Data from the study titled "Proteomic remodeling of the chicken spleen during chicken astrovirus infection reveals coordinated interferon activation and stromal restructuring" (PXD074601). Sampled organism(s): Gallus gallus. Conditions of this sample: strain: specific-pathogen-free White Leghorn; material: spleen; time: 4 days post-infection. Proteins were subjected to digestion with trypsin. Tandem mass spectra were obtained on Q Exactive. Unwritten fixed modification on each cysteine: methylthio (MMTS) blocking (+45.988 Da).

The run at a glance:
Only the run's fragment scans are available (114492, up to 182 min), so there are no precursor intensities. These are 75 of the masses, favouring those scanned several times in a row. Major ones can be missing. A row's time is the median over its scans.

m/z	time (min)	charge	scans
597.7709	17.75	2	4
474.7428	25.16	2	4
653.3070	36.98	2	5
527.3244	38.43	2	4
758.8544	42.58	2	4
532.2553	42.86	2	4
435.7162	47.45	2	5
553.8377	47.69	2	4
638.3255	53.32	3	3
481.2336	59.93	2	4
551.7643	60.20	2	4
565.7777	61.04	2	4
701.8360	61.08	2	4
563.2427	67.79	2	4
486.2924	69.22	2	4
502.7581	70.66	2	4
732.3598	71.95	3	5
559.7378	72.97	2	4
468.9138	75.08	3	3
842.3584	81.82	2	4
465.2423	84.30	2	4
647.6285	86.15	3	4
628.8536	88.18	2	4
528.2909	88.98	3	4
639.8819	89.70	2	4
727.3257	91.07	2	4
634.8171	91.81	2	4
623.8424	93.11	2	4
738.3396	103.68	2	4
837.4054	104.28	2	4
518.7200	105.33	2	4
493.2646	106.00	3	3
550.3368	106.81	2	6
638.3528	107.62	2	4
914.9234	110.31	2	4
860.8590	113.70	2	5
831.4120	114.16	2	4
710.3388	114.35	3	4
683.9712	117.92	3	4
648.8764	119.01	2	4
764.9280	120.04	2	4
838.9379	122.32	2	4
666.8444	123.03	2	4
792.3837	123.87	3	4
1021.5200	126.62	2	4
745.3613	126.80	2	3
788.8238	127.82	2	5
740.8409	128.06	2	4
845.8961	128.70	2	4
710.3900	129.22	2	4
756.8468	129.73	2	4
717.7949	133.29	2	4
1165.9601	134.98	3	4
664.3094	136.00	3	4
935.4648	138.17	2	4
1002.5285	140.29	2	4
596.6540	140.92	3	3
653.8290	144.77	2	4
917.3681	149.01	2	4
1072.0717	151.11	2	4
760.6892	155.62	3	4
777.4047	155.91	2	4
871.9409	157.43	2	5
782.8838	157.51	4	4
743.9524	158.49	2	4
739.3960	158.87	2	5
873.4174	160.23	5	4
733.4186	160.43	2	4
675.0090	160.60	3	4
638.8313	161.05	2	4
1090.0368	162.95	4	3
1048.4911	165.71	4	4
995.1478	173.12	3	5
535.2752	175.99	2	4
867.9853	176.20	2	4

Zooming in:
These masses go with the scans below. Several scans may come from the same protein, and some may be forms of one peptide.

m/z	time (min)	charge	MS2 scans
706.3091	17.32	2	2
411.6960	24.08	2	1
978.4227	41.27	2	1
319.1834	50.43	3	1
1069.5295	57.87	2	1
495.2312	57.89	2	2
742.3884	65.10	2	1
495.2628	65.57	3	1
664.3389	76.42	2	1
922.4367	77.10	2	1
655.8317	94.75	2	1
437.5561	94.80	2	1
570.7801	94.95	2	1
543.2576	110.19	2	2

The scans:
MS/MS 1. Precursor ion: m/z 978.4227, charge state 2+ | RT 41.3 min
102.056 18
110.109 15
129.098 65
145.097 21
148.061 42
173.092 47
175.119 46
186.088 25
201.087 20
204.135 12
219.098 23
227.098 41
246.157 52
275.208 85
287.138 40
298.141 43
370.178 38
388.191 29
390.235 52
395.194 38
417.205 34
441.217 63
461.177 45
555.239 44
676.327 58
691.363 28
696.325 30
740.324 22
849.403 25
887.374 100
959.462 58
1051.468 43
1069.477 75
Identified fragments: {"102.056": "imm E", "145.097": "a_2", "148.061": "y_1", "173.092": "b_2", "186.088": "internal GGA", "201.087": "y_2-H2O", "219.098": "y_2", "298.141": "internal AEP", "395.194": "internal AEPP", "555.239": "internal PEAEQ", "696.325": "b_7", "887.374": "y_9", "1051.468": "b_11-H2O", "1069.477": "b_11"}
Possible peptides:
#1 TAEPPAENTSAPEAEQGGAE (90%)
Source protein: Y-box-binding protein 1 (YBX1, Q06066)

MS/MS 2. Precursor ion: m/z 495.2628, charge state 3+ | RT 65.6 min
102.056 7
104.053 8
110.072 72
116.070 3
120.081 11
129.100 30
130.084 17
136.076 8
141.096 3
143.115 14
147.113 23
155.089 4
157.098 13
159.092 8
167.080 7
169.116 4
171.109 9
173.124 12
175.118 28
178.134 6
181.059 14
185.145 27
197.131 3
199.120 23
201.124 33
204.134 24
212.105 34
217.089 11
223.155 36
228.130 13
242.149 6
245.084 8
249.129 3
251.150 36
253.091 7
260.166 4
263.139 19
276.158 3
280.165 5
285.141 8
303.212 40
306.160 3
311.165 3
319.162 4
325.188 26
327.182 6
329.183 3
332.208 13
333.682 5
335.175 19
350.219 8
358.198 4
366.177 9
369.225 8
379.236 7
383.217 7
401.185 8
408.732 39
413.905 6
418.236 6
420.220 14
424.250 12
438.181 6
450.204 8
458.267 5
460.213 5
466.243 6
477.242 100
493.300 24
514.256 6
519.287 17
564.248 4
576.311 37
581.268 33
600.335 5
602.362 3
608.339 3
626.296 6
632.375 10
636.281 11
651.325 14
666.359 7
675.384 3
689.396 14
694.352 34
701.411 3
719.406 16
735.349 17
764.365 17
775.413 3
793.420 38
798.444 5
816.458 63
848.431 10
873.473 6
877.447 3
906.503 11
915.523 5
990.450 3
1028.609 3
Identified fragments: {"102.056": "a_1", "175.118": "y_1", "303.212": "y_2", "408.732": "y_7++", "413.905": "y_11+++", "418.236": "y_3", "458.267": "y_8++", "519.287": "y_4", "632.375": "y_5", "719.406": "y_6", "798.444": "y_7-H2O", "816.458": "y_7", "915.523": "y_8", "1028.609": "y_9"}
Possible peptides:
#1 EDPNLVPSITDKR (99%)
Source protein: Cytochrome c oxidase subunit 5B, mitochondrial (COX5B, A0A8V0Z2Y8)

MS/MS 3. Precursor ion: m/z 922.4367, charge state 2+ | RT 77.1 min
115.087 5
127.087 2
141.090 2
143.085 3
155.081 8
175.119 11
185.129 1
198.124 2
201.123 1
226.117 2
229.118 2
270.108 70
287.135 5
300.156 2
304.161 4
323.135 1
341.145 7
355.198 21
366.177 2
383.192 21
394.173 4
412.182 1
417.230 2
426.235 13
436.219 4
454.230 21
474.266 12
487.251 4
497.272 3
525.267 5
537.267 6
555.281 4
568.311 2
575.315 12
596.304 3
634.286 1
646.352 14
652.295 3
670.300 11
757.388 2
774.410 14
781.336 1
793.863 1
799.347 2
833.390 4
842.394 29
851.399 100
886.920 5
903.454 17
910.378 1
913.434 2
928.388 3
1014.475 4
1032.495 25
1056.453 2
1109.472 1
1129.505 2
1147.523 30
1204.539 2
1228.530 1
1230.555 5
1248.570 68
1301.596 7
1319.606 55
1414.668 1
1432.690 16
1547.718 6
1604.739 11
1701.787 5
Identified fragments: {"115.087": "a_2", "127.087": "internal PG-CO", "155.081": "internal PG", "175.119": "y_1", "185.129": "internal LA", "201.123": "internal DL-CO", "226.117": "internal APG", "229.118": "internal DL", "270.108": "internal PGD", "287.135": "y_2-NH3", "300.156": "internal DLA", "304.161": "y_2", "341.145": "internal APGD", "383.192": "internal PGDL", "394.173": "b_5-H2O", "412.182": "b_5", "454.230": "internal PGDLA", "474.266": "y_4", "497.272": "a_6", "525.267": "b_6", "555.281": "internal PGDLAT", "568.311": "a_7", "575.315": "y_5", "596.304": "b_7", "646.352": "y_6", "757.388": "y_7-NH3", "774.410": "y_7", "793.863": "y_15-H2O++", "842.394": "y_16-H2O++", "851.399": "y_16++", "886.920": "y_17++", "903.454": "y_8", "913.434": "prec-H2O++", "1032.495": "y_9", "1129.505": "y_10-H2O", "1147.523": "y_10", "1230.555": "y_11-H2O", "1248.570": "y_11", "1301.596": "y_12-H2O", "1319.606": "y_12", "1414.668": "y_13-H2O", "1432.690": "y_13", "1547.718": "y_14", "1604.739": "y_15", "1701.787": "y_16"}
Possible peptides:
#1 AAPGDLATDEEQATGLER (99%)
Source protein: Cytochrome c oxidase subunit 5B, mitochondrial (COX5B, A0A8V0Z2Y8)

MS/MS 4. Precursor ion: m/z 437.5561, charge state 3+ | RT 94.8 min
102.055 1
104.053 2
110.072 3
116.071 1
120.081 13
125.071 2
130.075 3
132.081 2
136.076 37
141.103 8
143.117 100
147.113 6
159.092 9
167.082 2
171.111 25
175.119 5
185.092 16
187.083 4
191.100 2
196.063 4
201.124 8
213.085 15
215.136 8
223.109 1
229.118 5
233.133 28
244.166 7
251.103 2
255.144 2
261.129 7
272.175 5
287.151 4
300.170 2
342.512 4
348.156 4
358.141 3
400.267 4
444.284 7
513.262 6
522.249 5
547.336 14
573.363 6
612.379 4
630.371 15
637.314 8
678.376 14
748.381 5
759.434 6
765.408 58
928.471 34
Identified fragments: {"104.053": "imm M", "120.081": "imm F", "136.076": "imm Y", "143.117": "a_2", "147.113": "y_1", "171.111": "b_2", "201.124": "internal LD-CO", "223.109": "internal YS-CO", "229.118": "internal LD", "244.166": "y_2", "251.103": "internal YS", "342.512": "y_8+++", "348.156": "internal PYS", "400.267": "y_3", "513.262": "y_8++", "522.249": "internal SMFR", "547.336": "y_4", "678.376": "y_5", "748.381": "y_6-NH3", "765.408": "y_6", "928.471": "y_7"}
Possible peptides:
#1 GLDPYSMFRPK (99%)
Source protein: Cytochrome c oxidase subunit 5B, mitochondrial (COX5B, A0A8V0Z2Y8)

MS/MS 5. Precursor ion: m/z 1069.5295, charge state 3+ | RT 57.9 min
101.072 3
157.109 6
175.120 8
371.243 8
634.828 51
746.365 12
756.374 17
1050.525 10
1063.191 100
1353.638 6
Identified fragments: {"101.072": "imm Q", "157.109": "y_1-H2O", "175.120": "y_1", "371.243": "y_3", "634.828": "y_12++", "746.365": "b_6", "756.374": "y_15++", "1063.191": "prec-H2O+++"}
Possible peptides:
#1 RPQYSNPPVQGEIVEGADNQGAGEQGRPVR as its M+1 isotope (60%)
Source protein: Y-box-binding protein 1 (YBX1, Q06066), if the peptide is right

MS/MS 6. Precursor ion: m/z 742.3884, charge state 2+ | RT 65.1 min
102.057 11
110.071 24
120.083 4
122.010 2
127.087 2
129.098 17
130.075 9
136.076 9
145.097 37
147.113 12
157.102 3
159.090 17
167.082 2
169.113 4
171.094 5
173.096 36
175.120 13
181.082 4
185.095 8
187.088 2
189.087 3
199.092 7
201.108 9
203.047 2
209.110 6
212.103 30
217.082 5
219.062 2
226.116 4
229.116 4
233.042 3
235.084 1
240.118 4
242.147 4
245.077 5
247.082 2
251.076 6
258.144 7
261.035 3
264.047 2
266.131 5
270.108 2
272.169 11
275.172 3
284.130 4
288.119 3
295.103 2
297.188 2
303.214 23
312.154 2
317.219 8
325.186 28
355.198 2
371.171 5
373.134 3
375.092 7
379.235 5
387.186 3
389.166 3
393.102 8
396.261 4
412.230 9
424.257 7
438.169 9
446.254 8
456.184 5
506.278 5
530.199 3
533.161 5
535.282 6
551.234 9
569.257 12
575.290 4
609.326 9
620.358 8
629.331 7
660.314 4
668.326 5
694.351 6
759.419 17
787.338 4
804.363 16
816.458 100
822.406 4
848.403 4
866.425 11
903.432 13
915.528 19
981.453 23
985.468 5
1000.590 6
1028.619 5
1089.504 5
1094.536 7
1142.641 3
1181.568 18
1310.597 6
The same neutral mass as scan 2, at another charge and at about the same time. The peaks in common include scan 2's y_1, y_2, y_7, y_8 and y_9.
Identified fragments: {"175.120": "y_1", "217.082": "a_2", "245.077": "b_2", "303.214": "y_2", "325.186": "internal PNL", "424.257": "internal PNLV", "569.257": "b_5", "620.358": "y_11++", "668.326": "b_6", "816.458": "y_7", "915.528": "y_8", "1028.619": "y_9", "1181.568": "b_11"}
Possible peptides:
#1 EDPNLVPSITDKR (99%)
Source protein: Cytochrome c oxidase subunit 5B, mitochondrial (COX5B, A0A8V0Z2Y8)
Further peaks fit a co-eluting peptide: TAESLDEQYEGLK (2+, m/z 741.85): y_1 147.113, y_3 317.219, b_4 389.166, y_5 609.326, y_7 866.425, y_8 981.453, y_9 1094.536

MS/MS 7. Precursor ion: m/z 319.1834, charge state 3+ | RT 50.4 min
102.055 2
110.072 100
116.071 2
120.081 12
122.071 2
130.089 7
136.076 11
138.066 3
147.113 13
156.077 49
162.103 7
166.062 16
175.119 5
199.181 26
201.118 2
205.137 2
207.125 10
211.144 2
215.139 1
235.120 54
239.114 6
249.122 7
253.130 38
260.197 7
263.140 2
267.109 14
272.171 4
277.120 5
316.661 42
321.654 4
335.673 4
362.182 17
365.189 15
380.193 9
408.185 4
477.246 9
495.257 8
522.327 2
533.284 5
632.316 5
Identified fragments: {"102.055": "imm E", "110.072": "imm H", "138.066": "y_1-H2O", "156.077": "y_1", "199.181": "a_2", "211.144": "internal IP", "235.120": "y_2-H2O", "239.114": "internal HE-CO", "253.130": "y_2", "267.109": "internal HE", "316.661": "y_5++", "362.182": "internal HEL-H2O", "365.189": "y_6++", "380.193": "internal HEL", "477.246": "y_4-H2O", "495.257": "y_4", "632.316": "y_5"}
Possible peptides:
#1 LIPHELPH (99%)
Source protein: Cytochrome c oxidase subunit 5B, mitochondrial (COX5B, A0A8V0Z2Y8)

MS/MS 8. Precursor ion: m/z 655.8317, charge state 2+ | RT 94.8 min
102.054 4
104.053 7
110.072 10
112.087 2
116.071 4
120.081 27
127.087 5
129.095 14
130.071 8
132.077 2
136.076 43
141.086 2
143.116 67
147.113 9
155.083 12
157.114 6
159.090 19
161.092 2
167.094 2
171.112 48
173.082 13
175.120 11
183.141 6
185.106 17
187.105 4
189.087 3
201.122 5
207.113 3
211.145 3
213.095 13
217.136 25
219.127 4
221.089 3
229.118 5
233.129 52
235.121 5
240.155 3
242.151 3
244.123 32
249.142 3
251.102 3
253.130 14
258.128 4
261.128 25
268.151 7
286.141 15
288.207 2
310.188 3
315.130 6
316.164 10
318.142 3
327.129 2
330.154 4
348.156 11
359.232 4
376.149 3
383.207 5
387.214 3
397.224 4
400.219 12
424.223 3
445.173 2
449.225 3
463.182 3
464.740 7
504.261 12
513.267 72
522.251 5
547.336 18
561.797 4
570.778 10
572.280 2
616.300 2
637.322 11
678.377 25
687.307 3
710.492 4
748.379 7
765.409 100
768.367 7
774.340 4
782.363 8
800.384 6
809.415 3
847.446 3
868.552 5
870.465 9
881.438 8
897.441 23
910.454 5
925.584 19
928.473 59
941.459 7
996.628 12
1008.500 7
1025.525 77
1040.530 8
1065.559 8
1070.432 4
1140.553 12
The same neutral mass as scan 4, at another charge and at about the same time. The peaks in common include scan 4's b_2, y_1, y_4, y_5, y_6, y_7 and y_8++.
Identified fragments: {"104.053": "imm M", "112.087": "imm R-NH3", "120.081": "imm F", "136.076": "imm Y", "143.116": "a_2", "147.113": "y_1", "171.112": "b_2", "201.122": "internal LD-CO", "229.118": "internal LD", "251.102": "internal YS", "286.141": "b_3", "348.156": "internal PYS", "376.149": "internal DPY", "383.207": "y_6++", "463.182": "internal DPYS", "464.740": "y_7++", "504.261": "y_8-H2O++", "513.267": "y_8++", "522.251": "internal SMFR", "547.336": "y_4", "570.778": "y_9++", "678.377": "y_5", "748.379": "y_6-NH3", "765.409": "y_6", "782.363": "internal PYSMFR", "910.454": "y_7-H2O", "928.473": "y_7", "1008.500": "y_8-NH3", "1025.525": "y_8", "1140.553": "y_9"}
Possible peptides:
#1 GLDPYSMFRPK (99%)
Source protein: Cytochrome c oxidase subunit 5B, mitochondrial (COX5B, A0A8V0Z2Y8)

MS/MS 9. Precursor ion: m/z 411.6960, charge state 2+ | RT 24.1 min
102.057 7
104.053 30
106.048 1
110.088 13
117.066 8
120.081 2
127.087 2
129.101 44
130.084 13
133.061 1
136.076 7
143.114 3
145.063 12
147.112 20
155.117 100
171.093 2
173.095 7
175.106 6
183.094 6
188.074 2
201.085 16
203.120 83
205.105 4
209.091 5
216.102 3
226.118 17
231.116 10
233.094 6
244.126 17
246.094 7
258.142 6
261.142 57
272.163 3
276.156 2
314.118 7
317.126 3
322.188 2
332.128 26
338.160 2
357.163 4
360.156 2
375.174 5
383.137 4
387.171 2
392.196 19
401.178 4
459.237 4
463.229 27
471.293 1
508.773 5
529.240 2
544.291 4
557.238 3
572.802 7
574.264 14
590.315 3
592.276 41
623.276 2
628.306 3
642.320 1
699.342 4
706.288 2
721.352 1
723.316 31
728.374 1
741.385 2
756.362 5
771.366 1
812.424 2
Identified fragments: {"104.053": "imm M", "129.101": "y_1-H2O", "130.084": "y_1-NH3", "147.112": "y_1", "201.085": "internal EA", "203.120": "a_2", "231.116": "b_2", "244.126": "y_2-NH3", "314.118": "internal MEA-H2O", "317.126": "internal AMN", "332.128": "internal MEA", "360.156": "b_3", "392.196": "y_3", "463.229": "y_4", "574.264": "y_5-H2O", "592.276": "y_5", "706.288": "y_6-NH3", "723.316": "y_6"}
Possible peptides:
#1 VMEAMNK (99%)
Source protein: Cytochrome c oxidase subunit 5B, mitochondrial (COX5B, A0A8V0Z2Y8)

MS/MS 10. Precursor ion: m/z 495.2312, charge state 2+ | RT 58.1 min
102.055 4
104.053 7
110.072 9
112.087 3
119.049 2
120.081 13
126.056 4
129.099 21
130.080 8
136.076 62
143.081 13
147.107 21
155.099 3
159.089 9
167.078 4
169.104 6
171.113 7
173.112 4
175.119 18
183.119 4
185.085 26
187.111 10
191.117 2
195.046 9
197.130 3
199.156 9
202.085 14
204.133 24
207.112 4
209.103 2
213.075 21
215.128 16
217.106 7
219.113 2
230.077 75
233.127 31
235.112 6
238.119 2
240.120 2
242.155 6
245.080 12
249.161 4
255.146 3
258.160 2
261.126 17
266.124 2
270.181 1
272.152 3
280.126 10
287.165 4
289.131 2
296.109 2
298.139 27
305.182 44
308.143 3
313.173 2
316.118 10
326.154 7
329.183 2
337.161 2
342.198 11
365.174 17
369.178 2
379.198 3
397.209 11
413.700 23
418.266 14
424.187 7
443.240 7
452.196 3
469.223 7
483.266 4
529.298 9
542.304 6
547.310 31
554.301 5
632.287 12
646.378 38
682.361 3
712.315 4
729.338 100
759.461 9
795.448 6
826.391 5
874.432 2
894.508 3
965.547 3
Identified fragments: {"104.053": "imm M", "112.087": "imm R-NH3", "136.076": "imm Y", "175.119": "y_1", "233.127": "a_2", "261.126": "b_2", "289.131": "y_2-NH3", "365.174": "y_5++", "413.700": "y_6++", "424.187": "internal PYY", "452.196": "y_3-NH3", "469.223": "y_3", "632.287": "y_4", "712.315": "y_5-NH3", "729.338": "y_5", "826.391": "y_6"}
Possible peptides:
#1 YPPYYMR (99%)
Source protein: Y-box-binding protein 1 (YBX1, Q06066)

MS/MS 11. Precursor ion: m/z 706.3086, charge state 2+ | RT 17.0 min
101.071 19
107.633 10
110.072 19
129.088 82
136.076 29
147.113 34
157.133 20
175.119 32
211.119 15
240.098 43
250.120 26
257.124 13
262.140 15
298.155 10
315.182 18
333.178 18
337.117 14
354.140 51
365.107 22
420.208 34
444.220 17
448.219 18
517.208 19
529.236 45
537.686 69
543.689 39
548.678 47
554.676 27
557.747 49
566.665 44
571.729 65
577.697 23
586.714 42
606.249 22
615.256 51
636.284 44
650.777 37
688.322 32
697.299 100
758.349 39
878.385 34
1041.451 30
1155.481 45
Identified fragments: {"101.071": "a_1", "136.076": "imm Y", "147.113": "y_1", "240.098": "b_2-NH3", "257.124": "b_2", "333.178": "y_3", "354.140": "b_3-NH3", "420.208": "y_4", "517.208": "b_4-NH3", "636.284": "y_6", "697.299": "prec-H2O++", "878.385": "y_8", "1041.451": "y_9", "1155.481": "y_10"}
Possible peptides:
#1 QQNYQNSESGEK (99%)
Source protein: Y-box-binding protein 1 (YBX1, Q06066)

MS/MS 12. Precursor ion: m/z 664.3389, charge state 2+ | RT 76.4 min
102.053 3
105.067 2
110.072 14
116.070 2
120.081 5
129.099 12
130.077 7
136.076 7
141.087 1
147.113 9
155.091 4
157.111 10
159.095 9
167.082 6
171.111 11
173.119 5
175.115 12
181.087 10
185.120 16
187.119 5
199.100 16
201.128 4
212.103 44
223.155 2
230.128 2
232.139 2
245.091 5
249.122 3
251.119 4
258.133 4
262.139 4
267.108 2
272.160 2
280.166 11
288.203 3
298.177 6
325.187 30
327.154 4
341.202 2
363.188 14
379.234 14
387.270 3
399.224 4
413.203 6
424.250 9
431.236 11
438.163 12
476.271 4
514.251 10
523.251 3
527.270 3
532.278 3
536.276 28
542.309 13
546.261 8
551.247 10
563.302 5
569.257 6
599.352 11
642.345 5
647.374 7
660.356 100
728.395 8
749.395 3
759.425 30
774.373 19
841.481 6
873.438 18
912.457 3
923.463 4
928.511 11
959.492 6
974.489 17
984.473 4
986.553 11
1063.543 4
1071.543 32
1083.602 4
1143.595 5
Against scan 6, the neutral mass is about 156.10 Da lighter. The peaks in common include scan 6's b_5. Moved by the same mass, divided by the ion's charge: that scan's y_2 to 147.113 (y_1 here), y_7 to 660.356 (y_6 here), y_8 to 759.425 (y_7 here), y_11++ to 542.309 (y_10++ here).
Identified fragments: {"102.053": "a_1", "147.113": "y_1", "262.139": "y_2", "280.166": "internal PSI-H2O", "298.177": "internal PSI", "325.187": "internal PNL", "363.188": "y_3", "399.224": "internal PSIT", "438.163": "b_4-H2O", "476.271": "y_4", "514.251": "internal PSITD", "542.309": "y_10++", "551.247": "b_5-H2O", "563.302": "y_5", "569.257": "b_5", "642.345": "y_6-H2O", "660.356": "y_6", "759.425": "y_7", "986.553": "y_9", "1083.602": "y_10"}
Possible peptides:
#1 EDPNLVPSITDK (99%)
Source protein: Cytochrome c oxidase subunit 5B, mitochondrial (COX5B, A0A8V0Z2Y8)
Further peaks fit a co-eluting peptide: VGVPTVDLDAQGR (2+, m/z 663.85): y_2 232.139, y_4 431.236, y_5 546.261, y_7 774.373, y_8 873.438, y_9 974.489, y_10 1071.543

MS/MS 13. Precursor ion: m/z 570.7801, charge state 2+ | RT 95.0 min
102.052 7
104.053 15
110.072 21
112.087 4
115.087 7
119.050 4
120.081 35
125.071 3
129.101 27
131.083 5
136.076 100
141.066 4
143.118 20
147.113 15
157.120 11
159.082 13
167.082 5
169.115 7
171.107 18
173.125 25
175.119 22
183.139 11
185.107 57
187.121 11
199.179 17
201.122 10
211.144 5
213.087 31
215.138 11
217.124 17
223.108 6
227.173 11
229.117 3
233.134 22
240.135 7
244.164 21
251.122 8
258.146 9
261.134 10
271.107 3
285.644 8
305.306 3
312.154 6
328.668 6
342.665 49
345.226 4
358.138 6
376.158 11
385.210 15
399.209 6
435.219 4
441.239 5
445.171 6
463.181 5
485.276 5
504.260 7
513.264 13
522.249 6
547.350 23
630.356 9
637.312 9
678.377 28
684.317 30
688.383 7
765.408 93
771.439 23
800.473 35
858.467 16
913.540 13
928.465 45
Relative to scan 4, the neutral mass is about 170.10 Da lighter. The peaks in common include that scan's y_1, y_2, y_5, y_6, y_7 and y_8++.
Identified fragments: {"104.053": "imm M", "112.087": "imm R-NH3", "120.081": "imm F", "129.101": "y_1-H2O", "136.076": "imm Y", "147.113": "y_1", "213.087": "b_2", "244.164": "y_2", "358.138": "b_3-H2O", "435.219": "internal MFR", "445.171": "b_4-H2O", "463.181": "b_4", "504.260": "y_8-H2O++", "513.264": "y_8++", "522.249": "internal SMFR", "678.377": "y_5", "765.408": "y_6", "928.465": "y_7"}
Possible peptides:
#1 DPYSMFRPK (99%)
Source protein: Cytochrome c oxidase subunit 5B, mitochondrial (COX5B, A0A8V0Z2Y8)

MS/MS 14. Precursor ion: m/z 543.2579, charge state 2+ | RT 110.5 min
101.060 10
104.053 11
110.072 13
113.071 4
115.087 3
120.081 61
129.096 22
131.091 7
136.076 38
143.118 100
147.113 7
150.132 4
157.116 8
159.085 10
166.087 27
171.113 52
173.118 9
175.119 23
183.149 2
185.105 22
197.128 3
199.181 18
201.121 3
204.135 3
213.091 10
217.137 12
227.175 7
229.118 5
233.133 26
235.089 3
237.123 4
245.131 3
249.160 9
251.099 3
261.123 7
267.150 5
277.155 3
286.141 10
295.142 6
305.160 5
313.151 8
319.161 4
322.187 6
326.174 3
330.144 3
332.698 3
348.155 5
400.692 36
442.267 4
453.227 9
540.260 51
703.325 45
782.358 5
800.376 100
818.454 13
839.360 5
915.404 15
Against scan 4, the neutral mass is about 225.15 Da lighter. The peaks in common include scan 4's b_2. Moved by the same mass: scan 4's y_3 to 175.119 (y_1 here), y_4 to 322.187 (y_2 here), y_5 to 453.227 (y_3 here), y_6 to 540.260 (y_4 here), y_7 to 703.325 (y_5 here).
Identified fragments: {"104.053": "imm M", "120.081": "imm F", "136.076": "imm Y", "143.118": "a_2", "171.113": "b_2", "175.119": "y_1", "201.121": "internal LD-CO", "229.118": "internal LD", "261.123": "internal PY", "286.141": "b_3", "305.160": "y_2-NH3", "322.187": "y_2", "326.174": "internal LDP", "330.144": "internal PYS-H2O", "348.155": "internal PYS", "400.692": "y_6++", "453.227": "y_3", "540.260": "y_4", "703.325": "y_5", "800.376": "y_6", "915.404": "y_7"}
Possible peptides:
#1 GLDPYSMFR (99%)
Source protein: Cytochrome c oxidase subunit 5B, mitochondrial (COX5B, A0A8V0Z2Y8)

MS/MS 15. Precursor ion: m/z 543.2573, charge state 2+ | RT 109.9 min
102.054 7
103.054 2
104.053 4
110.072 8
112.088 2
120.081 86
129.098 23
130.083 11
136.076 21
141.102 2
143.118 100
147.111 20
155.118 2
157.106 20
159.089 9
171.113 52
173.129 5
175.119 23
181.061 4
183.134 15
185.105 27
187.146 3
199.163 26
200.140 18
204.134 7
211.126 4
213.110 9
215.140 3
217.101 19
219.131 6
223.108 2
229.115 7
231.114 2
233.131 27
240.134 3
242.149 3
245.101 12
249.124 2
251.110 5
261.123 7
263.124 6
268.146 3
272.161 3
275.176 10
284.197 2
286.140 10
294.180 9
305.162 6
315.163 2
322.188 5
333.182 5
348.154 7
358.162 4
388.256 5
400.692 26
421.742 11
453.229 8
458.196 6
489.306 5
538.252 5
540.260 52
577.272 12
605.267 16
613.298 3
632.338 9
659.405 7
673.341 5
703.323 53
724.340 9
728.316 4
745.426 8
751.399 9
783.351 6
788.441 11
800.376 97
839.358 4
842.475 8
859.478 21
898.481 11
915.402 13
Same precursor as scan 14. Shared peaks include that scan's y_1, y_2, y_3, y_4, y_5, y_6, y_6++ and y_7.
Identified fragments: {"104.053": "imm M", "112.088": "imm R-NH3", "120.081": "imm F", "136.076": "imm Y", "143.118": "a_2", "171.113": "b_2", "175.119": "y_1", "233.131": "internal PY-CO", "261.123": "internal PY", "286.140": "b_3", "305.162": "y_2-NH3", "322.188": "y_2", "348.154": "internal PYS", "400.692": "y_6++", "453.229": "y_3", "540.260": "y_4", "703.323": "y_5", "783.351": "y_6-NH3", "800.376": "y_6", "915.402": "y_7"}
Possible peptides:
#1 GLDPYSMFR (99%)
Source protein: Cytochrome c oxidase subunit 5B, mitochondrial (COX5B, A0A8V0Z2Y8)

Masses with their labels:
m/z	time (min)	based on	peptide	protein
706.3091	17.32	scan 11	QQNYQNSESGEK	YBX1
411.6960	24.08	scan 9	VMEAMNK	COX5B
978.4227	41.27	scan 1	TAEPPAENTSAPEAEQGGAE	YBX1
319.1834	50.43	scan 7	LIPHELPH	COX5B
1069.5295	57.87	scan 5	RPQYSNPPVQGEIVEGADNQGAGEQGRPVR as its M+1 isotope (uncertain)	YBX1, if the peptide is right
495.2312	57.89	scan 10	YPPYYMR	YBX1
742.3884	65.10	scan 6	EDPNLVPSITDKR	COX5B
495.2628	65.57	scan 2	EDPNLVPSITDKR	COX5B
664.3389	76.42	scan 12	EDPNLVPSITDK	COX5B
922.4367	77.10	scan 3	AAPGDLATDEEQATGLER	COX5B
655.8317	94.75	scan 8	GLDPYSMFRPK	COX5B
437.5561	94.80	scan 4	GLDPYSMFRPK	COX5B
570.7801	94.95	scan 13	DPYSMFRPK	COX5B
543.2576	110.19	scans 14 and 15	GLDPYSMFR	COX5B

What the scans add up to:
- Scans 1, 10 and 11: 3 peptides of Y-box-binding protein 1 (YBX1, Q06066). These scans cover residues 156-167, 190-196 and 302-321 of its 321 residues. Scan 5 may belong here too.
- Scans 2, 3, 4, 6, 7, 8, 9, 12, 13, 14 and 15: 8 peptides of Cytochrome c oxidase subunit 5B, mitochondrial (COX5B, A0A8V0Z2Y8). These scans cover residues 107-124, 126-143, 150-162 and 197-204 of its 204 residues.